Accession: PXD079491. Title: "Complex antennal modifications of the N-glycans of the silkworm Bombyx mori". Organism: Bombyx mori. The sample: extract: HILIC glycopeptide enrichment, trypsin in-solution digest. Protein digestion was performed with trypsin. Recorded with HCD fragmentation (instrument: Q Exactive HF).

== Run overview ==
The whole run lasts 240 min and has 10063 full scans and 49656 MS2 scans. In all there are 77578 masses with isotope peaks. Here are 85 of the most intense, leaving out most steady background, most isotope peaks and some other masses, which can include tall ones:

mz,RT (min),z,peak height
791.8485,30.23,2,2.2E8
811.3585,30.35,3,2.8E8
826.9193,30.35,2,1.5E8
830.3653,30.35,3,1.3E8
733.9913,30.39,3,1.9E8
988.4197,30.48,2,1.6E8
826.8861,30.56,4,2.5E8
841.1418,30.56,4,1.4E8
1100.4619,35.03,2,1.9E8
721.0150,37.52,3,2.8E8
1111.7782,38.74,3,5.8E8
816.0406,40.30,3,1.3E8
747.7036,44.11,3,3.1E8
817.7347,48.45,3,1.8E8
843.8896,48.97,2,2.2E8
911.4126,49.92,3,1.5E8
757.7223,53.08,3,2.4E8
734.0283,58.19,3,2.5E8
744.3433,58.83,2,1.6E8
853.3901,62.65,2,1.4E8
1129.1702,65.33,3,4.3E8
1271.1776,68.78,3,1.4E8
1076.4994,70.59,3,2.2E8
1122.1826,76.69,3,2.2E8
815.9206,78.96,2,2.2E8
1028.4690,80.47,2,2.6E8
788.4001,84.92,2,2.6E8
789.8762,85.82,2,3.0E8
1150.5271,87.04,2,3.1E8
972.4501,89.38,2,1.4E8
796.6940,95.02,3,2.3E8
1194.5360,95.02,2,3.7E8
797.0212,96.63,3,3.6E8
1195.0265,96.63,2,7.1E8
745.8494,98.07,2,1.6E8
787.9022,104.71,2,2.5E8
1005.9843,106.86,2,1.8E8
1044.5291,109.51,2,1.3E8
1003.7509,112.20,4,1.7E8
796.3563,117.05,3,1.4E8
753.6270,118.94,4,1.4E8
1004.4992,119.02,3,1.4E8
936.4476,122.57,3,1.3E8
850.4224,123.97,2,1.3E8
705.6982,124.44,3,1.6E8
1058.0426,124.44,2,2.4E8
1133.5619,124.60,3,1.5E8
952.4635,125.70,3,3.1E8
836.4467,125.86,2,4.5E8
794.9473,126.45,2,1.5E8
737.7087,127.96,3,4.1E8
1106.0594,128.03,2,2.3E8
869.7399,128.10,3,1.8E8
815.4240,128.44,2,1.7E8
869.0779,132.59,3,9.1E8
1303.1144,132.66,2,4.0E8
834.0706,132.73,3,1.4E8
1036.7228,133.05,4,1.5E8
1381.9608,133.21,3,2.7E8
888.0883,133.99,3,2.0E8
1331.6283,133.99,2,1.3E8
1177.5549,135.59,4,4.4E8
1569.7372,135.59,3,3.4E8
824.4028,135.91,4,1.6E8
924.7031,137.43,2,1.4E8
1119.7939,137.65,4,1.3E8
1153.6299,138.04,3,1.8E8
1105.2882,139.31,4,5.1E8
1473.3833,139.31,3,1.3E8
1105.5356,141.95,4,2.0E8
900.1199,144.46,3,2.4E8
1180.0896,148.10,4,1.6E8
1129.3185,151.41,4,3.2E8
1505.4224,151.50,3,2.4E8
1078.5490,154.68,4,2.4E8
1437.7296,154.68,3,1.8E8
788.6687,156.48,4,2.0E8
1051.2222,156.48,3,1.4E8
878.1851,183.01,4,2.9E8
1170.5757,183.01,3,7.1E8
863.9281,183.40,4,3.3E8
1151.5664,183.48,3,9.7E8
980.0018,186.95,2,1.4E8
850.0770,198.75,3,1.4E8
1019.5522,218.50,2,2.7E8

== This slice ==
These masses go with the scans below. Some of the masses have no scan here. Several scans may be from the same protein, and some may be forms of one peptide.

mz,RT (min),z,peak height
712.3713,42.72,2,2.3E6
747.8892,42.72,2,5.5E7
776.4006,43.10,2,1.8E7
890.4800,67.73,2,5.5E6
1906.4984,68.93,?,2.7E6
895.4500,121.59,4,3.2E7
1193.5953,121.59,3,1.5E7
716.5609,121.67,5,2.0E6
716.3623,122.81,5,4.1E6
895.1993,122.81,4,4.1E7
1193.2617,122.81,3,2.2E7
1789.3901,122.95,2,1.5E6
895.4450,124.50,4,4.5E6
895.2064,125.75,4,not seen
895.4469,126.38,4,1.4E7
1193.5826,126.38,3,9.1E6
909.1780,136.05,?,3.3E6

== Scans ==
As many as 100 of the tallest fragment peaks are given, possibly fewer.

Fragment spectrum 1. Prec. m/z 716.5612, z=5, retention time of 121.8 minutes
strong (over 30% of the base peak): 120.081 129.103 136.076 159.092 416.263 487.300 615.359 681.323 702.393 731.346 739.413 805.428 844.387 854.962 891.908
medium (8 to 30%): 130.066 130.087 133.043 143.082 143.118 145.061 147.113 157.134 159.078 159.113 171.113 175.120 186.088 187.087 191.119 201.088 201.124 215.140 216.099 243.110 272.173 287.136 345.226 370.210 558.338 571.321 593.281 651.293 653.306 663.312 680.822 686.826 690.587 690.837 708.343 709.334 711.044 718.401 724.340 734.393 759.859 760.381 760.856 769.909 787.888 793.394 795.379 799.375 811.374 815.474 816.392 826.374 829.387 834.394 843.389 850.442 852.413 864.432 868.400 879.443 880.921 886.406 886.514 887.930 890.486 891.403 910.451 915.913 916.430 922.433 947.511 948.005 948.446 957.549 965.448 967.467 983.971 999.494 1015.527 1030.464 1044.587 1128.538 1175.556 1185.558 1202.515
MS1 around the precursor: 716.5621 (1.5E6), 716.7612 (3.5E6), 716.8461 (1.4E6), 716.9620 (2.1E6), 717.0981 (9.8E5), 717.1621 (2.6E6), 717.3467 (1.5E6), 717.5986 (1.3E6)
Annotated peaks: 175.120 -> y1 +R | 345.226 -> y3 +AV | 416.263 -> y4 +A | 487.300 -> y5 +A | 558.338 -> y6 +A | 615.359 -> y7 +G | 702.393 -> y8 +S | 815.474 -> y9 +I | 886.514 -> y10 +A | 957.549 -> y11 +A | 1044.587 -> y12 +S | 734.393 -> y16^2 | 769.909 -> y17^2 +A | 805.428 -> y18^2 +A | 854.962 -> y19^2 +V | 890.486 -> y20^2 +A | 850.442 -> y28^3 | 681.323 -> b6 | 844.387 -> b7 +Y | 1030.464 -> b8 +W | 1202.515 -> b10 +N(+0.98)G | 651.293 -> b11^2 +V | 843.389 -> b15^2 | 663.312 -> b6-H2O | 826.374 -> b7-H2O | 891.403 -> b16-H2O^2 | 215.140 -> a2 | 816.392 -> a7 | 143.082 -> internal AA | 143.118 -> internal VA-CO | 145.061 -> internal SG | 159.078 -> internal SA | 171.113 -> internal VA | 186.088 -> internal AN | 201.124 -> internal IS | 216.099 -> internal QS | 243.110 -> internal NQ | 287.136 -> internal AQS | 136.076 -> Y immonium | 159.092 -> W immonium
Best hit: EIHETAYWN(+0.98)GVAANQNAVAAAQSHSAAISGAAAAVR
How sure: good, 95%
From: Putative cuticle protein (BmorCPH4, C0H6G0)

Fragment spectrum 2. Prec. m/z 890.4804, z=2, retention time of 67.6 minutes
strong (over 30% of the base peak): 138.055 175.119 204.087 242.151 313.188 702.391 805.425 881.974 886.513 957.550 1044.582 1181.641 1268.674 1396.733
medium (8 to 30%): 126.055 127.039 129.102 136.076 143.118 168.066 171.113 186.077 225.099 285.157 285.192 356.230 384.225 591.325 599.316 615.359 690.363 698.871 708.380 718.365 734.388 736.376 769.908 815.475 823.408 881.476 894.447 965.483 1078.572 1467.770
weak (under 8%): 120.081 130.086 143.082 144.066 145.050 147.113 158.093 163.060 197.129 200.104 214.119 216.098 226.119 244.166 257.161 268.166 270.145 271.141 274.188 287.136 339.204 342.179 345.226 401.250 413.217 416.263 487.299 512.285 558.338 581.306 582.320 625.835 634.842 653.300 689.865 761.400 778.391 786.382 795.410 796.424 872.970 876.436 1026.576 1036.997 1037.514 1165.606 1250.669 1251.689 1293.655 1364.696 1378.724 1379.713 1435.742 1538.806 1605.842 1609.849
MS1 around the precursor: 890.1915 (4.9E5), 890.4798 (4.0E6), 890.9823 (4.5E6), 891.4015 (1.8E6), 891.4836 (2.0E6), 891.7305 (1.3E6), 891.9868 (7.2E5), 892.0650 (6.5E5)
Relative to scan 1, this peptide measures about 1798.82 Da lighter. Shared peaks include that scan's y8, y9, y10, y11, y12, y16^2, y17^2 and y18^2.
Annotated peaks: 175.119 -> y1 +R | 274.188 -> y2 +V | 345.226 -> y3 +A | 416.263 -> y4 +A | 487.299 -> y5 +A | 558.338 -> y6 +A | 615.359 -> y7 +G | 702.391 -> y8 +S | 815.475 -> y9 +I | 886.513 -> y10 +A | 957.550 -> y11 +A | 1044.582 -> y12 +S | 1181.641 -> y13 +H | 591.325 -> y13^2 | 1268.674 -> y14 +S | 634.842 -> y14^2 | 1396.733 -> y15 +Q | 698.871 -> y15^2 | 1467.770 -> y16 +A | 734.388 -> y16^2 | 1538.806 -> y17 +A | 769.908 -> y17^2 | 1609.849 -> y18 +A | 805.425 -> y18^2 | 171.113 -> b2 +AV | 242.151 -> b3 +A | 313.188 -> b4 +A | 384.225 -> b5 +A | 512.285 -> b6 +Q | 599.316 -> b7 +S | 736.376 -> b8 +H | 823.408 -> b9 +S | 894.447 -> b10 +A | 965.483 -> b11 +A | 1078.572 -> b12 +I | 1165.606 -> b13 +S | 1293.655 -> b15 +GA | 1364.696 -> b16 +A | 1435.742 -> b17 +A | 718.365 -> b17^2 | 1605.842 -> b19 +AV | 158.093 -> y1-NH3 | 257.161 -> y2-NH3 | 1026.576 -> y12-H2O | 582.320 -> y13-H2O^2 | 1250.669 -> y14-H2O | 625.835 -> y14-H2O^2 | 1378.724 -> y15-H2O | 1379.713 -> y15-NH3 | 689.865 -> y15-H2O^2 | 690.363 -> y15-NH3^2 | 761.400 -> y17-NH3^2 | 796.424 -> y18-H2O^2 | 581.306 -> b7-H2O | 876.436 -> b10-H2O | 143.118 -> a2 | 285.192 -> a4 | 356.230 -> a5 | 708.380 -> a8 | 795.410 -> a9 | 881.476 -> parent-H2O^2 | 881.974 -> parent-NH3^2 | 143.082 -> internal AA | 200.104 -> internal AQ | 214.119 -> internal AAA | 216.098 -> internal QS | 225.099 -> internal SH | 271.141 -> internal AAQ | 285.157 -> internal AAAA | 287.136 -> internal AQS | 342.179 -> internal AAAQ
Best hit: AVAAAQSHSAAISGAAAAVR
How sure: firm, 99%
From: Putative cuticle protein (BmorCPH4, C0H6G0)

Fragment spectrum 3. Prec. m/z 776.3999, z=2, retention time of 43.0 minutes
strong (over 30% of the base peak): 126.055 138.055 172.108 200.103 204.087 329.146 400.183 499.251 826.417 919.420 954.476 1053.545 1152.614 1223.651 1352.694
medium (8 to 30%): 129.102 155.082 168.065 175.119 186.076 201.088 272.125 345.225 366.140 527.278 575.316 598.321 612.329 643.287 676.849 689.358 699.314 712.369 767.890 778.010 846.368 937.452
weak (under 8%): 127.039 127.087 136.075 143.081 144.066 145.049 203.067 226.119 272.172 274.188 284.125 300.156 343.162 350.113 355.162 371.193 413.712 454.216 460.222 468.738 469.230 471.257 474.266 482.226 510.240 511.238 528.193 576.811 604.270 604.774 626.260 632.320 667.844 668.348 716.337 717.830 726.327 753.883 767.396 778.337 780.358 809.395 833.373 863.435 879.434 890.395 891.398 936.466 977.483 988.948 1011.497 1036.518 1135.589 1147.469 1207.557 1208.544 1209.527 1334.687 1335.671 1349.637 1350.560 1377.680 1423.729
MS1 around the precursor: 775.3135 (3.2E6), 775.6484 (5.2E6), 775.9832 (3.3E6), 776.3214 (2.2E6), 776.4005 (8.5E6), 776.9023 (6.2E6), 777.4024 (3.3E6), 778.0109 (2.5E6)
Annotated peaks: 175.119 -> y1 +R | 274.188 -> y2 +V | 345.225 -> y3 +A | 474.266 -> y4 +E | 575.316 -> y5 +T | 689.358 -> y6 +N | 826.417 -> y7 +H | 413.712 -> y7^2 | 954.476 -> y8 +Q | 1053.545 -> y9 +V | 527.278 -> y9^2 | 1152.614 -> y10 +V | 576.811 -> y10^2 | 1223.651 -> y11 +A | 612.329 -> y11^2 | 1352.694 -> y12 +E | 676.849 -> y12^2 | 1423.729 -> y13 +A | 712.369 -> y13^2 | 200.103 -> b2 +(+57.02)-AA | 329.146 -> b3 +E | 400.183 -> b4 +A | 499.251 -> b5 +V | 598.321 -> b6 +V | 863.435 -> b8 +QH | 977.483 -> b9 +N | 1377.680 -> b13 | 809.395 -> y7-NH3 | 936.466 -> y8-H2O | 937.452 -> y8-NH3 | 468.738 -> y8-H2O^2 | 469.230 -> y8-NH3^2 | 1036.518 -> y9-NH3 | 1135.589 -> y10-NH3 | 1334.687 -> y12-H2O | 1335.671 -> y12-NH3 | 667.844 -> y12-H2O^2 | 172.108 -> a2 | 471.257 -> a5 | 767.396 -> parent-H2O^2 | 767.890 -> parent-NH3^2 | 201.088 -> internal AE | 272.125 -> internal AEA | 300.156 -> internal EAV | 371.193 -> internal AEAV | 668.348 -> y12-H2O^2 isotope
Best hit: (+57.02)-AAEAVVQHNTEAVR
How sure: good, 85%
From: Putative cuticle protein (BmorCPH4, C0H6G0)

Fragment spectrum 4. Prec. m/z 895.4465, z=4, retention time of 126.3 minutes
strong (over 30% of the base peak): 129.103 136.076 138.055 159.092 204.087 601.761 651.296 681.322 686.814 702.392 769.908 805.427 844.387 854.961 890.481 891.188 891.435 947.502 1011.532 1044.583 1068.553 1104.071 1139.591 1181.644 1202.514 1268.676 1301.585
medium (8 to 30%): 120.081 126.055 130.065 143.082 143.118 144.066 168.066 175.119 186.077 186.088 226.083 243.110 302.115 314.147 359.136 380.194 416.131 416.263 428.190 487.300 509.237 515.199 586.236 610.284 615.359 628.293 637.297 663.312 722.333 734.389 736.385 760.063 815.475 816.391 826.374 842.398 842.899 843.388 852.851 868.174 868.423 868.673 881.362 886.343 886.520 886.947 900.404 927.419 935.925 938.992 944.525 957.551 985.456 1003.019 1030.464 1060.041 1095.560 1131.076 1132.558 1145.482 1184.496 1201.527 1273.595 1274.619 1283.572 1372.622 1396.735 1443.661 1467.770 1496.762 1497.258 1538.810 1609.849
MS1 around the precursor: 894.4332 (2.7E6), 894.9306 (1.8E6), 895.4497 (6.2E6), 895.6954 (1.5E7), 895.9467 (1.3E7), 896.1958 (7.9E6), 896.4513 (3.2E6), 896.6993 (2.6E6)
Same neutral mass as scan 1, in a different charge state, but 4 min later. Recurring here: scan 1's y10, y11, y12, y16^2, y17^2, y18^2, y19^2 and y20^2.
Annotated peaks: 175.119 -> y1 +R | 416.263 -> y4 +AAV | 487.300 -> y5 +A | 615.359 -> y7 +GA | 702.392 -> y8 +S | 815.475 -> y9 +I | 886.520 -> y10 +A | 957.551 -> y11 +A | 1044.583 -> y12 +S | 1181.644 -> y13 +H | 1268.676 -> y14 +S | 1396.735 -> y15 +Q | 1467.770 -> y16 +A | 734.389 -> y16^2 | 1538.810 -> y17 +A | 769.908 -> y17^2 | 1609.849 -> y18 +A | 805.427 -> y18^2 | 854.961 -> y19^2 +V | 890.481 -> y20^2 +A | 947.502 -> y21^2 +N | 1011.532 -> y22^2 +Q | 1068.553 -> y23^2 +N | 1104.071 -> y24^2 +A | 736.385 -> y24^3 | 1139.591 -> y25^2 +A | 760.063 -> y25^3 | 380.194 -> b3 +EIH | 509.237 -> b4 +E | 610.284 -> b5 +T | 681.322 -> b6 +A | 844.387 -> b7 +Y | 1030.464 -> b8 +W | 1202.514 -> b10 +N(+0.98)G | 601.761 -> b10^2 | 1301.585 -> b11 +V | 651.296 -> b11^2 | 1372.622 -> b12 +A | 686.814 -> b12^2 | 1443.661 -> b13 +A | 722.333 -> b13^2 | 843.388 -> b15^2 +NQ | 900.404 -> b16^2 +N | 935.925 -> b17^2 +A | 985.456 -> b18^2 +V | 938.992 -> y21-NH3^2 | 1003.019 -> y22-NH3^2 | 1060.041 -> y23-NH3^2 | 1095.560 -> y24-NH3^2 | 1131.076 -> y25-NH3^2 | 663.312 -> b6-H2O | 826.374 -> b7-H2O | 1184.496 -> b10-H2O | 1283.572 -> b11-H2O | 927.419 -> b17-NH3^2 | 816.391 -> a7 | 1273.595 -> a11 | 891.188 -> parent-NH3^4 | 143.082 -> internal AA | 186.088 -> internal AN | 243.110 -> internal NQ | 302.115 -> internal WN(+0.98) | 314.147 -> internal ANQ | 359.136 -> internal WN(+0.98)G | 428.190 -> internal ANQN | 136.076 -> Y immonium | 159.092 -> W immonium | 891.435 -> parent-NH3^4 isotope
Best hit: EIHETAYWN(+0.98)GVAANQNAVAAAQSHSAAISGAAAAVR
How sure: firm, 98%
From: Putative cuticle protein (BmorCPH4, C0H6G0)

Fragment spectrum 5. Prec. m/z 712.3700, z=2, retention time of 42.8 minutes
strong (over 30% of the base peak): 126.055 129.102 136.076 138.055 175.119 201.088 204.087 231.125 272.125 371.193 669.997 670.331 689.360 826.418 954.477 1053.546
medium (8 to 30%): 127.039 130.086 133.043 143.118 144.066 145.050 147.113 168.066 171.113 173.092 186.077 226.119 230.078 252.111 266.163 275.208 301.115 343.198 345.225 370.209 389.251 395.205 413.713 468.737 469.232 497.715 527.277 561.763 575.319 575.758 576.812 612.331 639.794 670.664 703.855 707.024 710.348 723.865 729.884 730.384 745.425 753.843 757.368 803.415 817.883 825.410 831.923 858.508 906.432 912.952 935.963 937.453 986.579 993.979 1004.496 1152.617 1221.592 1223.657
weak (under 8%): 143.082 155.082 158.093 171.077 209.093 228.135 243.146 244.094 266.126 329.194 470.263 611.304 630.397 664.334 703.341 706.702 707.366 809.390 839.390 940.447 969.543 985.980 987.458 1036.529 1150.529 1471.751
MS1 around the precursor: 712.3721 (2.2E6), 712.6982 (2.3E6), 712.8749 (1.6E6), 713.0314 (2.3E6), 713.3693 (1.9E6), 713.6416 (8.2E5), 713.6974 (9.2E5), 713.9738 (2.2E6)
Compared with scan 3, this peptide measures about 128.06 Da lighter. Recurring here: that scan's y7^2, y8, y9, y9^2, y10, y10^2, y11 and y11^2. Shifted by that mass: that scan's b3 to 201.088 (b2 here), b4 to 272.125 (b3 here), b5 to 371.193 (b4 here), b6 to 470.263 (b5 here).
Annotated peaks: 175.119 -> y1 +R | 345.225 -> y3 +AV | 575.319 -> y5 +TE | 689.360 -> y6 +N | 826.418 -> y7 +H | 413.713 -> y7^2 | 954.477 -> y8 +Q | 1053.546 -> y9 +V | 527.277 -> y9^2 | 1152.617 -> y10 +V | 576.812 -> y10^2 | 1223.657 -> y11 +A | 612.331 -> y11^2 | 201.088 -> b2 +AE | 272.125 -> b3 +A | 371.193 -> b4 +V | 470.263 -> b5 +V | 158.093 -> y1-NH3 | 809.390 -> y7-NH3 | 937.453 -> y8-NH3 | 468.737 -> y8-H2O^2 | 469.232 -> y8-NH3^2 | 1036.529 -> y9-NH3 | 173.092 -> a2 | 343.198 -> a4 | 703.855 -> parent-NH3^2
Best hit: AEAVVQHNTEAVR
How sure: firm, 99%
From: Putative cuticle protein (BmorCPH4, C0H6G0)

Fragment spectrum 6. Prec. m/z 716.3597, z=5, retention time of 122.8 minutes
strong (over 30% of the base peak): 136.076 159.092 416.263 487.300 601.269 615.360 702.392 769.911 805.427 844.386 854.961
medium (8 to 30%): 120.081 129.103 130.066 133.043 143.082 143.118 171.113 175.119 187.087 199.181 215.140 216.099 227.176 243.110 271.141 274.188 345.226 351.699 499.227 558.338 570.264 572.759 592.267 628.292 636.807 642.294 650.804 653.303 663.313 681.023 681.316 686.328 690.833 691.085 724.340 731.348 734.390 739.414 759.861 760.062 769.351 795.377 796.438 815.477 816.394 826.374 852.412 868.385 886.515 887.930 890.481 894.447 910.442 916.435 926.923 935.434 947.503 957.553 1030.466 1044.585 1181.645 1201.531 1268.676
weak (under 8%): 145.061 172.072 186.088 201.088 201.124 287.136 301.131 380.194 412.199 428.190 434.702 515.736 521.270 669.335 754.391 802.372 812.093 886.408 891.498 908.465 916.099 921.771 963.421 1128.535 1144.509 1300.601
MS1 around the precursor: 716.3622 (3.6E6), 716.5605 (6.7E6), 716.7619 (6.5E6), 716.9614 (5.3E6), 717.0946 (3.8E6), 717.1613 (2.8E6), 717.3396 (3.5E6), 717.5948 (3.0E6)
Compared with scan 4, the neutral mass is about 0.99 Da lighter. Shared peaks include scan 4's y14, y16^2, y17^2, y18^2, y19^2, y20^2, y21^2 and y25^3. Moved by the same mass, divided by the ion's charge: scan 4's b10 to 1201.531, b10^2 to 601.269, b11 to 1300.601, b11^2 to 650.804, b12^2 to 686.328.
Annotated peaks: 175.119 -> y1 +R | 274.188 -> y2 +V | 345.226 -> y3 +A | 416.263 -> y4 +A | 487.300 -> y5 +A | 558.338 -> y6 +A | 615.360 -> y7 +G | 702.392 -> y8 +S | 351.699 -> y8^2 | 815.477 -> y9 +I | 886.515 -> y10 +A | 957.553 -> y11 +A | 1044.585 -> y12 +S | 1181.645 -> y13 +H | 1268.676 -> y14 +S | 734.390 -> y16^2 +AQ | 769.911 -> y17^2 +A | 805.427 -> y18^2 +A | 854.961 -> y19^2 +V | 890.481 -> y20^2 +A | 947.503 -> y21^2 +N | 760.062 -> y25^3 | 812.093 -> y27^3 +GV | 380.194 -> b3 +EIH | 844.386 -> b7 | 1030.466 -> b8 +W | 515.736 -> b8^2 | 1144.509 -> b9 +N | 572.759 -> b9^2 | 1201.531 -> b10 +G | 601.269 -> b10^2 | 1300.601 -> b11 +V | 650.804 -> b11^2 | 686.328 -> b12^2 +A | 935.434 -> b17^2 | 921.771 -> b27^3 | 663.313 -> b6-H2O | 826.374 -> b7-H2O | 642.294 -> b11-NH3^2 | 926.923 -> b17-NH3^2 | 215.140 -> a2 | 816.394 -> a7 | 143.082 -> internal AA | 143.118 -> internal VA-CO | 145.061 -> internal SG | 171.113 -> internal VA | 172.072 -> internal NG | 186.088 -> internal AN | 201.124 -> internal IS | 216.099 -> internal QS | 243.110 -> internal NQ | 271.141 -> internal NGV | 287.136 -> internal AQS | 301.131 -> internal WN | 428.190 -> internal ANQN | 136.076 -> Y immonium | 159.092 -> W immonium
Best hit: EIHETAYWNGVAANQNAVAAAQSHSAAISGAAAAVR
How sure: firm, 99%
From: Putative cuticle protein (BmorCPH4, C0H6G0)

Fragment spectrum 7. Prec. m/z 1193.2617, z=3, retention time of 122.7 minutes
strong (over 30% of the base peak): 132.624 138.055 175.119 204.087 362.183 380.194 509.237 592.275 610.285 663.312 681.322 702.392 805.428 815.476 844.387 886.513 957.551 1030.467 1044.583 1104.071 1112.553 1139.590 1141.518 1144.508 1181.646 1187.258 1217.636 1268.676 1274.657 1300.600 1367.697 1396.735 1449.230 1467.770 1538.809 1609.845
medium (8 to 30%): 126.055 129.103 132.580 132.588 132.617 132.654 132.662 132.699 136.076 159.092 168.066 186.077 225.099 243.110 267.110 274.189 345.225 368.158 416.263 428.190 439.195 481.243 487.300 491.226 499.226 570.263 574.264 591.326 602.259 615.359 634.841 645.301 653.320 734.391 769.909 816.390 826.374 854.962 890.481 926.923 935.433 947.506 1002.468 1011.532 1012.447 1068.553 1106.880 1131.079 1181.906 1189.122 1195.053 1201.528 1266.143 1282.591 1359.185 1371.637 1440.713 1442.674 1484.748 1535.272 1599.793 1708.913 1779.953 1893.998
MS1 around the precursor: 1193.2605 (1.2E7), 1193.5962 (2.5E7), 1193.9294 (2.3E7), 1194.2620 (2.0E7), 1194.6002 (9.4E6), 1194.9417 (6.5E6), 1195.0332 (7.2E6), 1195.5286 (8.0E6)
Same neutral mass as scan 6, at another charge and at about the same time. The peaks in common include scan 6's y13, y14, y16^2, y17^2, y18^2, y19^2, y20^2 and y21^2.
Annotated peaks: 175.119 -> y1 +R | 274.189 -> y2 +V | 345.225 -> y3 +A | 416.263 -> y4 +A | 487.300 -> y5 +A | 615.359 -> y7 +GA | 702.392 -> y8 +S | 815.476 -> y9 +I | 886.513 -> y10 +A | 957.551 -> y11 +A | 1044.583 -> y12 +S | 1181.646 -> y13 +H | 591.326 -> y13^2 | 1268.676 -> y14 +S | 634.841 -> y14^2 | 1396.735 -> y15 +Q | 1467.770 -> y16 +A | 734.391 -> y16^2 | 1538.809 -> y17 +A | 769.909 -> y17^2 | 1609.845 -> y18 +A | 805.428 -> y18^2 | 1708.913 -> y19 +V | 854.962 -> y19^2 | 1779.953 -> y20 +A | 890.481 -> y20^2 | 1893.998 -> y21 +N | 947.506 -> y21^2 | 1011.532 -> y22^2 +Q | 1068.553 -> y23^2 +N | 1104.071 -> y24^2 +A | 1139.590 -> y25^2 +A | 1189.122 -> y26^2 +V | 1217.636 -> y27^2 +G | 1274.657 -> y28^2 +N | 1367.697 -> y29^2 +W | 1449.230 -> y30^2 +Y | 1484.748 -> y31^2 +A | 1535.272 -> y32^2 +T | 1599.793 -> y33^2 +E | 1112.553 -> y34^3 +H | 380.194 -> b3 +EIH | 509.237 -> b4 +E | 610.285 -> b5 +T | 681.322 -> b6 +A | 844.387 -> b7 +Y | 1030.467 -> b8 +W | 1144.508 -> b9 +N | 1201.528 -> b10 +G | 1300.600 -> b11 +V | 1371.637 -> b12 +A | 1442.674 -> b13 +A | 935.433 -> b17^2 | 1131.079 -> y25-NH3^2 | 1266.143 -> y28-NH3^2 | 1359.185 -> y29-NH3^2 | 1440.713 -> y30-NH3^2 | 362.183 -> b3-H2O | 491.226 -> b4-H2O | 592.275 -> b5-H2O | 663.312 -> b6-H2O | 826.374 -> b7-H2O | 1012.447 -> b8-H2O | 1282.591 -> b11-H2O | 926.923 -> b17-NH3^2 | 481.243 -> a4 | 816.390 -> a7 | 1002.468 -> a8 | 1187.258 -> parent-H2O^3 | 225.099 -> internal SH | 243.110 -> internal NQ | 267.110 -> internal HE | 368.158 -> internal HET | 428.190 -> internal ANQN | 439.195 -> internal HETA | 136.076 -> Y immonium | 159.092 -> W immonium
Best hit: EIHETAYWNGVAANQNAVAAAQSHSAAISGAAAAVR
How sure: firm, 99%
From: Putative cuticle protein (BmorCPH4, C0H6G0)

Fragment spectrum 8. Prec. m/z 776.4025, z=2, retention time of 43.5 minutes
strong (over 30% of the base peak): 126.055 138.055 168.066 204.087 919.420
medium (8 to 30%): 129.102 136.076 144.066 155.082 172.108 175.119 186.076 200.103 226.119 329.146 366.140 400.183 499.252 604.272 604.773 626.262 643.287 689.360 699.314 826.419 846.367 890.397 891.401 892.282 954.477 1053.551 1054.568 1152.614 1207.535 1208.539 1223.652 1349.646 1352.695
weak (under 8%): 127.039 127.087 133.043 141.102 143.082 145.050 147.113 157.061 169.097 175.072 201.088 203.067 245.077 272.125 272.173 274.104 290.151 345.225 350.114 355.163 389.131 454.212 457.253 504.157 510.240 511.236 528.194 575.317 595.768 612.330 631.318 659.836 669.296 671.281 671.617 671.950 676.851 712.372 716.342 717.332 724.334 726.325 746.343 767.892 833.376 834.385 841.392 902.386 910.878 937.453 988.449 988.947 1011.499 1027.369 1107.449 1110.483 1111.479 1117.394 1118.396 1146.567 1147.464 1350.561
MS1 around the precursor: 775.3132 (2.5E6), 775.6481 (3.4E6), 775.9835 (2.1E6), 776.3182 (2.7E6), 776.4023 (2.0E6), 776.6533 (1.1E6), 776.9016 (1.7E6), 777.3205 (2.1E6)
Same precursor as scan 3. Recurring here: scan 3's y8, y9, y10, y11, y11^2, y12, y12^2 and y13^2.
Annotated peaks: 175.119 -> y1 +R | 345.225 -> y3 +AV | 575.317 -> y5 +TE | 689.360 -> y6 +N | 826.419 -> y7 +H | 954.477 -> y8 +Q | 1053.551 -> y9 +V | 1152.614 -> y10 +V | 1223.652 -> y11 +A | 612.330 -> y11^2 | 1352.695 -> y12 +E | 676.851 -> y12^2 | 712.372 -> y13^2 +A | 200.103 -> b2 +(+57.02)-AA | 329.146 -> b3 +E | 400.183 -> b4 +A | 499.252 -> b5 +V | 937.453 -> y8-NH3 | 172.108 -> a2 | 767.892 -> parent-NH3^2 | 272.125 -> internal AEA
Best hit: (+57.02)-AAEAVVQHNTEAVR
How sure: fair, 80%
From: Putative cuticle protein (BmorCPH4, C0H6G0), if the peptide is right

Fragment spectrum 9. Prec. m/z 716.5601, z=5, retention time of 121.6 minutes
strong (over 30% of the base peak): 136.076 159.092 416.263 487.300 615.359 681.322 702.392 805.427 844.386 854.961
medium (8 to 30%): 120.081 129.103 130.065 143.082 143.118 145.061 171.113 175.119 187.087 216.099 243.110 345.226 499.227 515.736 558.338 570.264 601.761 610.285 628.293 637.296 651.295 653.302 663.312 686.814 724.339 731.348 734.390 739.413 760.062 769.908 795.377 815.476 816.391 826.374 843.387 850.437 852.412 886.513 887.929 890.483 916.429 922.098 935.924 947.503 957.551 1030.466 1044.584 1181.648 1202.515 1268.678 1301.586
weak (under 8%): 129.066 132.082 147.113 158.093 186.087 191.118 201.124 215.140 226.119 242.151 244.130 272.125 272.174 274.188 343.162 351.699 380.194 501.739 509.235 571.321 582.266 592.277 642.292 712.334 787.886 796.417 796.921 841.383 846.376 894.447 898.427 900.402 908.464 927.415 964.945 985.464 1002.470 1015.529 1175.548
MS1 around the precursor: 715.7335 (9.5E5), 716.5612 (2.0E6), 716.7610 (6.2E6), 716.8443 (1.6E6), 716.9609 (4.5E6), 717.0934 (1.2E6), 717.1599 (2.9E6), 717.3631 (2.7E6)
Same precursor as scan 1 and at about the same time. Recurring here: scan 1's y11, y12, y16^2, y17^2, y18^2, y19^2, y20^2 and y28^3.
Annotated peaks: 175.119 -> y1 +R | 274.188 -> y2 +V | 345.226 -> y3 +A | 416.263 -> y4 +A | 487.300 -> y5 +A | 558.338 -> y6 +A | 615.359 -> y7 +G | 702.392 -> y8 +S | 351.699 -> y8^2 | 815.476 -> y9 +I | 886.513 -> y10 +A | 957.551 -> y11 +A | 1044.584 -> y12 +S | 1181.648 -> y13 +H | 1268.678 -> y14 +S | 734.390 -> y16^2 +AQ | 769.908 -> y17^2 +A | 805.427 -> y18^2 +A | 854.961 -> y19^2 +V | 890.483 -> y20^2 +A | 947.503 -> y21^2 +N | 760.062 -> y25^3 | 850.437 -> y28^3 +N(+0.98)GV | 380.194 -> b3 +EIH | 509.235 -> b4 +E | 610.285 -> b5 +T | 681.322 -> b6 +A | 844.386 -> b7 +Y | 1030.466 -> b8 +W | 515.736 -> b8^2 | 1202.515 -> b10 +N(+0.98)G | 601.761 -> b10^2 | 1301.586 -> b11 +V | 651.295 -> b11^2 | 686.814 -> b12^2 +A | 843.387 -> b15^2 +ANQ | 900.402 -> b16^2 +N | 935.924 -> b17^2 +A | 985.464 -> b18^2 +V | 898.427 -> b26^3 | 922.098 -> b27^3 +A | 158.093 -> y1-NH3 | 796.417 -> y18-H2O^2 | 592.277 -> b5-H2O | 663.312 -> b6-H2O | 826.374 -> b7-H2O | 642.292 -> b11-H2O^2 | 927.415 -> b17-NH3^2 | 215.140 -> a2 | 816.391 -> a7 | 1002.470 -> a8 | 129.066 -> internal GA | 143.082 -> internal AA | 143.118 -> internal VA-CO | 145.061 -> internal SG | 171.113 -> internal VA | 186.087 -> internal AN | 201.124 -> internal IS | 216.099 -> internal QS | 242.151 -> internal VAA | 243.110 -> internal NQ | 272.125 -> internal N(+0.98)GV | 343.162 -> internal N(+0.98)GVA | 136.076 -> Y immonium | 159.092 -> W immonium | 796.921 -> y18-H2O^2 isotope
Best hit: EIHETAYWN(+0.98)GVAANQNAVAAAQSHSAAISGAAAAVR
How sure: good, 95%
From: Putative cuticle protein (BmorCPH4, C0H6G0)

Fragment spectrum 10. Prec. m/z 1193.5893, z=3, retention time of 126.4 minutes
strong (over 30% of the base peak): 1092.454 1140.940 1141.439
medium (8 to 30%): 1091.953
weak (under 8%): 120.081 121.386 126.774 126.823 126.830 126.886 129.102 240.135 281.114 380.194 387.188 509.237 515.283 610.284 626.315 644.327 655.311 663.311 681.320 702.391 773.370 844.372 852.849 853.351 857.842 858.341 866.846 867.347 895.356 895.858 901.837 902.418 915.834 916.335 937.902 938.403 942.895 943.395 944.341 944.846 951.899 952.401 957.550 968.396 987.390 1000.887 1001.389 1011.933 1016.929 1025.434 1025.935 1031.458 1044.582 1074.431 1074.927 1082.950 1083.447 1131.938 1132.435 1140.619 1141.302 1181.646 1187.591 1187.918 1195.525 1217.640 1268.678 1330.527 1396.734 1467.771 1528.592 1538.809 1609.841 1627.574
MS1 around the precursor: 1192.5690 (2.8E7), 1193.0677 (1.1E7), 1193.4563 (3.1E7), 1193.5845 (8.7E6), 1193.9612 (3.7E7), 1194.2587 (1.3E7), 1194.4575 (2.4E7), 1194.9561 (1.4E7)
Same neutral mass as scan 4, in a different charge state and at about the same time. The peaks in common include that scan's y11, y12, y13, y14, y15, y16, y17 and y18.
Annotated peaks: 702.391 -> y8 | 957.550 -> y11 +AAI | 1044.582 -> y12 +S | 1181.646 -> y13 +H | 1268.678 -> y14 +S | 1396.734 -> y15 +Q | 1467.771 -> y16 +A | 1538.809 -> y17 +A | 1609.841 -> y18 +A | 1217.640 -> y27^2 | 380.194 -> b3 +EIH | 509.237 -> b4 +E | 610.284 -> b5 +T | 681.320 -> b6 +A | 663.311 -> b6-H2O | 1187.591 -> parent-H2O^3 | 1187.918 -> parent-NH3^3
Best hit: EIHETAYWN(+0.98)GVAANQNAVAAAQSHSAAISGAAAAVR
How sure: fair, 65%
Other candidates: EIHETAYWNGVAANQNAVAAAQSHSAAISGAAAAVR with an M+1 precursor (speculative, 10%)
Deamidation and a 13C precursor both add about 1 Da.
From: Putative cuticle protein (BmorCPH4, C0H6G0), if the peptide is right

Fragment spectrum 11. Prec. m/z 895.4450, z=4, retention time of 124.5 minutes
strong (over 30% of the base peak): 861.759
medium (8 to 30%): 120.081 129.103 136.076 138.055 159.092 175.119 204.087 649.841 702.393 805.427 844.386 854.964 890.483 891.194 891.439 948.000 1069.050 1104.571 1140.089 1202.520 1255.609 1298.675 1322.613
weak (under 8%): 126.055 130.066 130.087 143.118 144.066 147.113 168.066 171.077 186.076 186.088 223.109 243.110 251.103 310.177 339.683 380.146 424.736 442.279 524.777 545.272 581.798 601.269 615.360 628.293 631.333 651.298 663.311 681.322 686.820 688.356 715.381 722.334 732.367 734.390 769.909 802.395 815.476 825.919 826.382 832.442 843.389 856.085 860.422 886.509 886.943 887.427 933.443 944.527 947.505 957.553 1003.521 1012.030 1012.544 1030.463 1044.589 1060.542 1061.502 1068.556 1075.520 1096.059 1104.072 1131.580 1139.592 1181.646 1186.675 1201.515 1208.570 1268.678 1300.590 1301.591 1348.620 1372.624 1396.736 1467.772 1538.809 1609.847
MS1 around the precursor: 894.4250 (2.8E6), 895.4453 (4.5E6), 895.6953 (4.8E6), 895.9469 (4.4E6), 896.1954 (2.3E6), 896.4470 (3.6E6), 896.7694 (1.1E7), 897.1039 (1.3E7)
The same precursor as scan 4, but 2 min earlier. The peaks in common include scan 4's y18, y18^2, y19^2, y20^2, y21^2, y23^2, y24^2 and y25^2.
Annotated peaks: 175.119 -> y1 +R | 615.360 -> y7 | 702.393 -> y8 +S | 815.476 -> y9 +I | 886.509 -> y10 +A | 957.553 -> y11 +A | 1044.589 -> y12 +S | 1181.646 -> y13 +H | 1268.678 -> y14 +S | 1396.736 -> y15 +Q | 1467.772 -> y16 +A | 734.390 -> y16^2 | 1538.809 -> y17 +A | 769.909 -> y17^2 | 1609.847 -> y18 +A | 805.427 -> y18^2 | 854.964 -> y19^2 +V | 890.483 -> y20^2 +A | 947.505 -> y21^2 +N | 1068.556 -> y23^2 +NQ | 1104.072 -> y24^2 +A | 1139.592 -> y25^2 +A | 681.322 -> b6 | 844.386 -> b7 +Y | 1030.463 -> b8 +W | 1202.520 -> b10 +N(+0.98)G | 1301.591 -> b11 +V | 651.298 -> b11^2 | 1372.624 -> b12 +A | 686.820 -> b12^2 | 722.334 -> b13^2 +A | 843.389 -> b15^2 +NQ | 663.311 -> b6-H2O | 826.382 -> b7-H2O | 891.194 -> parent-NH3^4 | 136.076 -> Y immonium | 159.092 -> W immonium | 891.439 -> parent-NH3^4 isotope | 948.000 -> y21^2 isotope | 1069.050 -> y23^2 isotope | 1140.089 -> y25^2 isotope
Best hit: EIHETAYWN(+0.98)GVAANQNAVAAAQSHSAAISGAAAAVR
How sure: good, 90%
From: Putative cuticle protein (BmorCPH4, C0H6G0)

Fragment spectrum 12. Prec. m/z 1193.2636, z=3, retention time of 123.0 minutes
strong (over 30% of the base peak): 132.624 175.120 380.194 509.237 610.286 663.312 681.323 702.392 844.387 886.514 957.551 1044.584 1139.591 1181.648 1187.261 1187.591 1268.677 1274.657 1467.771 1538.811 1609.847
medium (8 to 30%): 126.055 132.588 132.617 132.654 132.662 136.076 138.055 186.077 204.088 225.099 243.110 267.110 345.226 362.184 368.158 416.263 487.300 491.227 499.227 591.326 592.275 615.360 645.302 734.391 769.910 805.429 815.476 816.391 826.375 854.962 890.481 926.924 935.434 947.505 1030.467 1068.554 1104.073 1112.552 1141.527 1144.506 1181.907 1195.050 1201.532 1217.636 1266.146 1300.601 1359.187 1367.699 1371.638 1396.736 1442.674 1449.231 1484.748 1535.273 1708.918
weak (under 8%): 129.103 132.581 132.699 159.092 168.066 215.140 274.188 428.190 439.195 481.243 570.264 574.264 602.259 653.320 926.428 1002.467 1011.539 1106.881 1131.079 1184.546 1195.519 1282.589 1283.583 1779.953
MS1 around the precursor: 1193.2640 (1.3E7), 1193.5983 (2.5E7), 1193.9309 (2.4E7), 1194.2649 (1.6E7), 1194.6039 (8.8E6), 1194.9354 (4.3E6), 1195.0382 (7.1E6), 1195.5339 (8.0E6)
The same precursor as scan 7 and at about the same time. Shared peaks include that scan's y25^2, y27^2, y28^2, y29^2, y30^2, y31^2, y32^2 and y34^3.
Annotated peaks: 175.120 -> y1 +R | 274.188 -> y2 +V | 345.226 -> y3 +A | 416.263 -> y4 +A | 487.300 -> y5 +A | 615.360 -> y7 +GA | 702.392 -> y8 +S | 815.476 -> y9 +I | 886.514 -> y10 +A | 957.551 -> y11 +A | 1044.584 -> y12 +S | 1181.648 -> y13 +H | 591.326 -> y13^2 | 1268.677 -> y14 +S | 1396.736 -> y15 +Q | 1467.771 -> y16 +A | 734.391 -> y16^2 | 1538.811 -> y17 +A | 769.910 -> y17^2 | 1609.847 -> y18 +A | 805.429 -> y18^2 | 1708.918 -> y19 +V | 854.962 -> y19^2 | 1779.953 -> y20 +A | 890.481 -> y20^2 | 947.505 -> y21^2 +N | 1011.539 -> y22^2 +Q | 1068.554 -> y23^2 +N | 1104.073 -> y24^2 +A | 1139.591 -> y25^2 +A | 1217.636 -> y27^2 +GV | 1274.657 -> y28^2 +N | 1367.699 -> y29^2 +W | 1449.231 -> y30^2 +Y | 1484.748 -> y31^2 +A | 1535.273 -> y32^2 +T | 1112.552 -> y34^3 +HE | 380.194 -> b3 +EIH | 509.237 -> b4 +E | 610.286 -> b5 +T | 681.323 -> b6 +A | 844.387 -> b7 +Y | 1030.467 -> b8 +W | 1144.506 -> b9 +N | 1201.532 -> b10 +G | 1300.601 -> b11 +V | 1371.638 -> b12 +A | 1442.674 -> b13 +A | 935.434 -> b17^2 | 1131.079 -> y25-NH3^2 | 1266.146 -> y28-NH3^2 | 1359.187 -> y29-NH3^2 | 362.184 -> b3-H2O | 491.227 -> b4-H2O | 592.275 -> b5-H2O | 663.312 -> b6-H2O | 826.375 -> b7-H2O | 1282.589 -> b11-H2O | 1283.583 -> b11-NH3 | 926.428 -> b17-H2O^2 | 926.924 -> b17-NH3^2 | 215.140 -> a2 | 481.243 -> a4 | 816.391 -> a7 | 1002.467 -> a8 | 1187.261 -> parent-H2O^3 | 1187.591 -> parent-NH3^3 | 225.099 -> internal SH | 243.110 -> internal NQ | 267.110 -> internal HE | 368.158 -> internal HET | 428.190 -> internal ANQN | 439.195 -> internal HETA | 136.076 -> Y immonium | 159.092 -> W immonium
Best hit: EIHETAYWNGVAANQNAVAAAQSHSAAISGAAAAVR
How sure: firm, 99%
From: Putative cuticle protein (BmorCPH4, C0H6G0)

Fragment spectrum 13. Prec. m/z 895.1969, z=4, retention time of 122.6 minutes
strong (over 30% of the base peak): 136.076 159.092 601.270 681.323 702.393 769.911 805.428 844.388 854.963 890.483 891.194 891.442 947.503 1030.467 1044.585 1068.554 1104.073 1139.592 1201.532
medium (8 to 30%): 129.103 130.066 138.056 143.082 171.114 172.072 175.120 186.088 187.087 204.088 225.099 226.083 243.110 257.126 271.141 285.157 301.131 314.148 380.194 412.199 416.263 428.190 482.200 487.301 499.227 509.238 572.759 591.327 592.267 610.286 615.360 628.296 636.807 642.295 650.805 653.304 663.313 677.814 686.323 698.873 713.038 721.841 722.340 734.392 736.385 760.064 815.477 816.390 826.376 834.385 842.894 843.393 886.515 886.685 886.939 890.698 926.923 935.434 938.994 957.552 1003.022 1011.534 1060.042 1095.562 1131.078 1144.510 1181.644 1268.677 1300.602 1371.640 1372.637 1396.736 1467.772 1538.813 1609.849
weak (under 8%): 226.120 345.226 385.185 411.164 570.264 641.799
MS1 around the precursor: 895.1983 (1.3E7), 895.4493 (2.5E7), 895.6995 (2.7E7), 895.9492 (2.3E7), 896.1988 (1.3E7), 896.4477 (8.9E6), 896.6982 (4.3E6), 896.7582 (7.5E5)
The same neutral mass as scan 6, in a different charge state and at about the same time. Shared peaks include that scan's y14, y16^2, y17^2, y18^2, y19^2, y20^2, y21^2 and y25^3.
Annotated peaks: 175.120 -> y1 +R | 345.226 -> y3 +AV | 416.263 -> y4 +A | 487.301 -> y5 +A | 615.360 -> y7 +GA | 702.393 -> y8 +S | 815.477 -> y9 +I | 886.515 -> y10 +A | 957.552 -> y11 +A | 1044.585 -> y12 +S | 1181.644 -> y13 +H | 591.327 -> y13^2 | 1268.677 -> y14 +S | 1396.736 -> y15 +Q | 698.873 -> y15^2 | 1467.772 -> y16 +A | 734.392 -> y16^2 | 1538.813 -> y17 +A | 769.911 -> y17^2 | 1609.849 -> y18 +A | 805.428 -> y18^2 | 854.963 -> y19^2 +V | 890.483 -> y20^2 +A | 947.503 -> y21^2 +N | 1011.534 -> y22^2 +Q | 1068.554 -> y23^2 +N | 1104.073 -> y24^2 +A | 736.385 -> y24^3 | 1139.592 -> y25^2 +A | 760.064 -> y25^3 | 380.194 -> b3 +EIH | 509.238 -> b4 +E | 610.286 -> b5 +T | 681.323 -> b6 +A | 844.388 -> b7 +Y | 1030.467 -> b8 +W | 1144.510 -> b9 +N | 572.759 -> b9^2 | 1201.532 -> b10 +G | 601.270 -> b10^2 | 1300.602 -> b11 +V | 650.805 -> b11^2 | 1371.640 -> b12 +A | 686.323 -> b12^2 | 721.841 -> b13^2 +A | 842.894 -> b15^2 +NQ | 935.434 -> b17^2 +NA | 938.994 -> y21-NH3^2 | 1003.022 -> y22-NH3^2 | 1060.042 -> y23-NH3^2 | 1095.562 -> y24-NH3^2 | 1131.078 -> y25-NH3^2 | 663.313 -> b6-H2O | 826.376 -> b7-H2O | 641.799 -> b11-H2O^2 | 642.295 -> b11-NH3^2 | 677.814 -> b12-NH3^2 | 834.385 -> b15-NH3^2 | 926.923 -> b17-NH3^2 | 816.390 -> a7 | 890.698 -> parent-H2O^4 | 143.082 -> internal AA | 171.114 -> internal VA | 172.072 -> internal NG | 186.088 -> internal AN | 225.099 -> internal SH | 243.110 -> internal NQ | 257.126 -> internal AAN | 271.141 -> internal NGV | 285.157 -> internal NAV | 301.131 -> internal WN | 314.148 -> internal ANQ | 385.185 -> internal AANQ | 428.190 -> internal ANQN | 136.076 -> Y immonium | 159.092 -> W immonium | 722.340 -> b13^2 isotope | 843.393 -> b15^2 isotope | 1372.637 -> b12 isotope
Best hit: EIHETAYWNGVAANQNAVAAAQSHSAAISGAAAAVR
How sure: firm, 98%
From: Putative cuticle protein (BmorCPH4, C0H6G0)

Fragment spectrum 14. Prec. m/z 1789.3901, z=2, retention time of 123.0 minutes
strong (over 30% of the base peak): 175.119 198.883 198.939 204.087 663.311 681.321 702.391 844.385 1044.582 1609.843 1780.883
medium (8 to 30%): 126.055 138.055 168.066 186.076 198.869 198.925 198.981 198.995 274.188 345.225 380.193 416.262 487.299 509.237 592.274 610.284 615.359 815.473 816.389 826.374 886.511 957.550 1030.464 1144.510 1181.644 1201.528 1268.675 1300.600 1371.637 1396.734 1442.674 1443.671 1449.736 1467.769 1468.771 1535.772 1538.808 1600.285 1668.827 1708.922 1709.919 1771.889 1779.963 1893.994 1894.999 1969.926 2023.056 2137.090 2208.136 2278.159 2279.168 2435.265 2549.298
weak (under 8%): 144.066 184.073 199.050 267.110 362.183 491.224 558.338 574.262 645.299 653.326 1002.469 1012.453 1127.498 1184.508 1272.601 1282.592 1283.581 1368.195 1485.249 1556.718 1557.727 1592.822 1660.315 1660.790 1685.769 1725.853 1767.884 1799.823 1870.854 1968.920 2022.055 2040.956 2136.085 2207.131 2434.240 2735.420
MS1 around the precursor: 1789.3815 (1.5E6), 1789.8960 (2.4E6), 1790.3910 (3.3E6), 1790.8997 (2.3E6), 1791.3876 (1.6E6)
Same neutral mass as scan 7, at another charge and at about the same time. The peaks in common include that scan's y14, y15, y16, y17, y18, y19, y20 and y21.
Annotated peaks: 175.119 -> y1 +R | 274.188 -> y2 +V | 345.225 -> y3 +A | 416.262 -> y4 +A | 487.299 -> y5 +A | 558.338 -> y6 +A | 615.359 -> y7 +G | 702.391 -> y8 +S | 815.473 -> y9 +I | 886.511 -> y10 +A | 957.550 -> y11 +A | 1044.582 -> y12 +S | 1181.644 -> y13 +H | 1268.675 -> y14 +S | 1396.734 -> y15 +Q | 1467.769 -> y16 +A | 1538.808 -> y17 +A | 1609.843 -> y18 +A | 1708.922 -> y19 +V | 1779.963 -> y20 +A | 1893.994 -> y21 +N | 2022.055 -> y22 +Q | 2136.085 -> y23 +N | 2207.131 -> y24 +A | 2278.159 -> y25 +A | 2434.240 -> y27 +GV | 380.193 -> b3 +EIH | 509.237 -> b4 +E | 610.284 -> b5 +T | 681.321 -> b6 +A | 844.385 -> b7 +Y | 1030.464 -> b8 +W | 1144.510 -> b9 +N | 1201.528 -> b10 +G | 1300.600 -> b11 +V | 1371.637 -> b12 +A | 1442.674 -> b13 +A | 1556.718 -> b14 +N | 1968.920 -> b18 | 1592.822 -> y18-NH3 | 362.183 -> b3-H2O | 491.224 -> b4-H2O | 592.274 -> b5-H2O | 663.311 -> b6-H2O | 826.374 -> b7-H2O | 1012.453 -> b8-H2O | 1184.508 -> b10-NH3 | 1282.592 -> b11-H2O | 1283.581 -> b11-NH3 | 653.326 -> a6 | 816.389 -> a7 | 1002.469 -> a8 | 1272.601 -> a11 | 1780.883 -> parent-NH3^2 | 267.110 -> internal HE | 1443.671 -> b13 isotope | 1468.771 -> y16 isotope | 1557.727 -> b14 isotope | 1709.919 -> y19 isotope | 1894.999 -> y21 isotope | 1969.926 -> b18 isotope | 2023.056 -> y22 isotope | 2137.090 -> y23 isotope | 2208.136 -> y24 isotope | 2279.168 -> y25 isotope
Best hit: EIHETAYWNGVAANQNAVAAAQSHSAAISGAAAAVR
How sure: firm, 99%
From: Putative cuticle protein (BmorCPH4, C0H6G0)

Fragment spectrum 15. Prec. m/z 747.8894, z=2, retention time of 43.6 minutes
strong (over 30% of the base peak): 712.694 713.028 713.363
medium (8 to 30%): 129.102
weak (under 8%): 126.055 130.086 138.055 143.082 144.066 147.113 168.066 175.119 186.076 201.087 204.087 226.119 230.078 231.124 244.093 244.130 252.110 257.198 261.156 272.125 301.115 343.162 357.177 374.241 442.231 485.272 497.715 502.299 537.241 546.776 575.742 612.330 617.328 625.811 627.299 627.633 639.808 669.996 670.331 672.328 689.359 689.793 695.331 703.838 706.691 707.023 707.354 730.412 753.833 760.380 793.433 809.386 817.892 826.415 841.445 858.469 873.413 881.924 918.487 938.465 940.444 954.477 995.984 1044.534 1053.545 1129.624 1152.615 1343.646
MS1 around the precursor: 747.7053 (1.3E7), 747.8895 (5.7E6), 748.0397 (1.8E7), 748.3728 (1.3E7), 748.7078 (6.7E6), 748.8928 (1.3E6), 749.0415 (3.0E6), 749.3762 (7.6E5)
Compared with scan 3, the neutral mass is about 57.02 Da lighter. The peaks in common include that scan's y1, y6, y7, y8, y9, y10 and y11^2. Moved by the same mass: that scan's b2 to 143.082, b3 to 272.125, b4 to 343.162, b5 to 442.231.
Annotated peaks: 175.119 -> y1 +R | 689.359 -> y6 | 826.415 -> y7 +H | 954.477 -> y8 +Q | 1053.545 -> y9 +V | 1152.615 -> y10 +V | 612.330 -> y11^2 +A | 143.082 -> b2 +AA | 272.125 -> b3 +E | 343.162 -> b4 +A | 442.231 -> b5 +V | 672.328 -> y6-NH3 | 809.386 -> y7-NH3 | 244.130 -> a3
Best hit: AAEAVVQHNTEAVR
How sure: good, 90%
From: Putative cuticle protein (BmorCPH4, C0H6G0)

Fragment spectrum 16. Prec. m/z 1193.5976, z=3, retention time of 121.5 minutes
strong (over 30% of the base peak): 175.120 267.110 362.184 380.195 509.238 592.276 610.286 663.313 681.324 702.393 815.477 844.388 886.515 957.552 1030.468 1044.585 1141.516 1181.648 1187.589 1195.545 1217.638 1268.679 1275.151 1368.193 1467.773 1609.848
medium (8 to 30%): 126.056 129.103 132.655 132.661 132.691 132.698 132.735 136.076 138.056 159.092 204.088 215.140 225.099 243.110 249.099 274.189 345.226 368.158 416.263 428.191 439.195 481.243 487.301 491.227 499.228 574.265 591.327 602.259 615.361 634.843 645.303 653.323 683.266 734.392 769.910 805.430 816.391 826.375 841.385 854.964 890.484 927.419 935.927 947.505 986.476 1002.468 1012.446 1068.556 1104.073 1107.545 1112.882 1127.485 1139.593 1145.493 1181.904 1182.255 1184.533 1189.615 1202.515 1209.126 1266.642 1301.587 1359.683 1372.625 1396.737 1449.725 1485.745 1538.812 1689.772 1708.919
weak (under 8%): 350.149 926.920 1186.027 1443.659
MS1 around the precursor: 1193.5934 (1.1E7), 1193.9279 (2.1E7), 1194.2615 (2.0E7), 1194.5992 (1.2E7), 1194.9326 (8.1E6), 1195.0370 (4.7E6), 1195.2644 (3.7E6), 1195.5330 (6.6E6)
Same neutral mass as scan 1, at another charge and at about the same time. Recurring here: scan 1's y10, y11, y12, y16^2, y17^2, y18^2, y19^2 and y20^2.
Annotated peaks: 175.120 -> y1 +R | 274.189 -> y2 +V | 345.226 -> y3 +A | 416.263 -> y4 +A | 487.301 -> y5 +A | 615.361 -> y7 +GA | 702.393 -> y8 +S | 815.477 -> y9 +I | 886.515 -> y10 +A | 957.552 -> y11 +A | 1044.585 -> y12 +S | 1181.648 -> y13 +H | 591.327 -> y13^2 | 1268.679 -> y14 +S | 634.843 -> y14^2 | 1396.737 -> y15 +Q | 1467.773 -> y16 +A | 734.392 -> y16^2 | 1538.812 -> y17 +A | 769.910 -> y17^2 | 1609.848 -> y18 +A | 805.430 -> y18^2 | 1708.919 -> y19 +V | 854.964 -> y19^2 | 890.484 -> y20^2 +A | 947.505 -> y21^2 +N | 1068.556 -> y23^2 +NQ | 1104.073 -> y24^2 +A | 1139.593 -> y25^2 +A | 1217.638 -> y27^2 +GV | 1275.151 -> y28^2 +N(+0.98) | 1368.193 -> y29^2 +W | 1449.725 -> y30^2 +Y | 1112.882 -> y34^3 | 380.195 -> b3 +EIH | 509.238 -> b4 +E | 610.286 -> b5 +T | 681.324 -> b6 +A | 844.388 -> b7 +Y | 1030.468 -> b8 +W | 1145.493 -> b9 +N(+0.98) | 1202.515 -> b10 +G | 1301.587 -> b11 +V | 1372.625 -> b12 +A | 1443.659 -> b13 +A | 935.927 -> b17^2 | 1209.126 -> y27-NH3^2 | 1266.642 -> y28-NH3^2 | 1359.683 -> y29-NH3^2 | 362.184 -> b3-H2O | 491.227 -> b4-H2O | 592.276 -> b5-H2O | 663.313 -> b6-H2O | 826.375 -> b7-H2O | 1127.485 -> b9-H2O | 926.920 -> b17-H2O^2 | 927.419 -> b17-NH3^2 | 215.140 -> a2 | 481.243 -> a4 | 816.391 -> a7 | 1002.468 -> a8 | 1187.589 -> parent-H2O^3 | 225.099 -> internal SH | 243.110 -> internal NQ | 249.099 -> internal HE-H2O | 267.110 -> internal HE | 350.149 -> internal HET-H2O | 368.158 -> internal HET | 428.191 -> internal ANQN | 439.195 -> internal HETA | 136.076 -> Y immonium | 159.092 -> W immonium
Best hit: EIHETAYWN(+0.98)GVAANQNAVAAAQSHSAAISGAAAAVR
How sure: firm, 99%
From: Putative cuticle protein (BmorCPH4, C0H6G0)

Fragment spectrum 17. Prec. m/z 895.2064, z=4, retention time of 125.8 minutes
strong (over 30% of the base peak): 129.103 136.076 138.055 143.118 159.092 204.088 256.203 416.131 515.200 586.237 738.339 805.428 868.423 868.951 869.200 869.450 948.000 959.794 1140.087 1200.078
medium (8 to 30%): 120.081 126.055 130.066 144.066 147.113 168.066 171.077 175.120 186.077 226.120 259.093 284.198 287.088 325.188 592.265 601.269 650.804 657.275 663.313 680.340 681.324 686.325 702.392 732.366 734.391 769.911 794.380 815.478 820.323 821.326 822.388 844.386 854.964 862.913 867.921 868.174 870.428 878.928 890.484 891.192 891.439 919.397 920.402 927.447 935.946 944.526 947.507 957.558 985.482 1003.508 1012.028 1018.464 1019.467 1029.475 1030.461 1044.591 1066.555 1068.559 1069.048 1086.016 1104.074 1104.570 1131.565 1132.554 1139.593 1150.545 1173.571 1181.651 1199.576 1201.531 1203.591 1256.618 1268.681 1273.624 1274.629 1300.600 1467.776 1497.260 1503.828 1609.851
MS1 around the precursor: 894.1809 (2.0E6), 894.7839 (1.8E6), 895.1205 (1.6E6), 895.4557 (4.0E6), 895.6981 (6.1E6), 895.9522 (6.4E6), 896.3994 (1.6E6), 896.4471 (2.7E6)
Same neutral mass as scan 12, at another charge, but 3 min later. The peaks in common include that scan's y18, y18^2, y19^2, y20^2, y21^2, y23^2, y24^2 and y25^2.
Annotated peaks: 175.120 -> y1 +R | 702.392 -> y8 | 815.478 -> y9 +I | 957.558 -> y11 +AA | 1044.591 -> y12 +S | 1181.651 -> y13 +H | 1268.681 -> y14 +S | 1467.776 -> y16 +AQ | 734.391 -> y16^2 | 769.911 -> y17^2 +A | 1609.851 -> y18 +A | 805.428 -> y18^2 | 854.964 -> y19^2 +V | 890.484 -> y20^2 +A | 947.507 -> y21^2 +N | 1068.559 -> y23^2 +NQ | 1104.074 -> y24^2 +A | 1139.593 -> y25^2 +A | 681.324 -> b6 | 844.386 -> b7 +Y | 1030.461 -> b8 +W | 1201.531 -> b10 +NG | 601.269 -> b10^2 | 1300.600 -> b11 +V | 650.804 -> b11^2 | 686.325 -> b12^2 +A | 663.313 -> b6-H2O | 136.076 -> Y immonium | 159.092 -> W immonium | 948.000 -> y21^2 isotope | 1104.570 -> y24^2 isotope | 1140.087 -> y25^2 isotope
Best hit: EIHETAYWNGVAANQNAVAAAQSHSAAISGAAAAVR
How sure: firm, 99%
From: Putative cuticle protein (BmorCPH4, C0H6G0)

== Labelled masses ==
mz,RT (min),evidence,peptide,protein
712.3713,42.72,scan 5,AEAVVQHNTEAVR,BmorCPH4
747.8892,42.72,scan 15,AAEAVVQHNTEAVR,BmorCPH4
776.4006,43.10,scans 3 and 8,(+57.02)-AAEAVVQHNTEAVR,BmorCPH4
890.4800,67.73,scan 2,AVAAAQSHSAAISGAAAAVR,BmorCPH4
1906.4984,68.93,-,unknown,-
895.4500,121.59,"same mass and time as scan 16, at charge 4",EIHETAYWN(+0.98)GVAANQNAVAAAQSHSAAISGAAAAVR,BmorCPH4
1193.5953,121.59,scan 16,EIHETAYWN(+0.98)GVAANQNAVAAAQSHSAAISGAAAAVR,BmorCPH4
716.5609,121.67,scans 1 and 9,EIHETAYWN(+0.98)GVAANQNAVAAAQSHSAAISGAAAAVR,BmorCPH4
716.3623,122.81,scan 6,EIHETAYWNGVAANQNAVAAAQSHSAAISGAAAAVR,BmorCPH4
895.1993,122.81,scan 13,EIHETAYWNGVAANQNAVAAAQSHSAAISGAAAAVR,BmorCPH4
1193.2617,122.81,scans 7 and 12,EIHETAYWNGVAANQNAVAAAQSHSAAISGAAAAVR,BmorCPH4
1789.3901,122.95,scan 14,EIHETAYWNGVAANQNAVAAAQSHSAAISGAAAAVR,BmorCPH4
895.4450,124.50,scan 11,EIHETAYWN(+0.98)GVAANQNAVAAAQSHSAAISGAAAAVR,BmorCPH4
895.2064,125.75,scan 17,EIHETAYWNGVAANQNAVAAAQSHSAAISGAAAAVR,BmorCPH4
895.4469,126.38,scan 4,EIHETAYWN(+0.98)GVAANQNAVAAAQSHSAAISGAAAAVR,BmorCPH4
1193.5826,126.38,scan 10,EIHETAYWN(+0.98)GVAANQNAVAAAQSHSAAISGAAAAVR (uncertain),"BmorCPH4, if the peptide is right"
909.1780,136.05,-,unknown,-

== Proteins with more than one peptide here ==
- Scans 1, 2, 3, 4, 5, 6, 7, 9, 11, 12, 13, 14, 15, 16 and 17: 4 peptides of Putative cuticle protein (BmorCPH4, C0H6G0). These scans cover residues 57-70 and 78-113 of its 156 residues. Scans 8 and 10 may belong here too.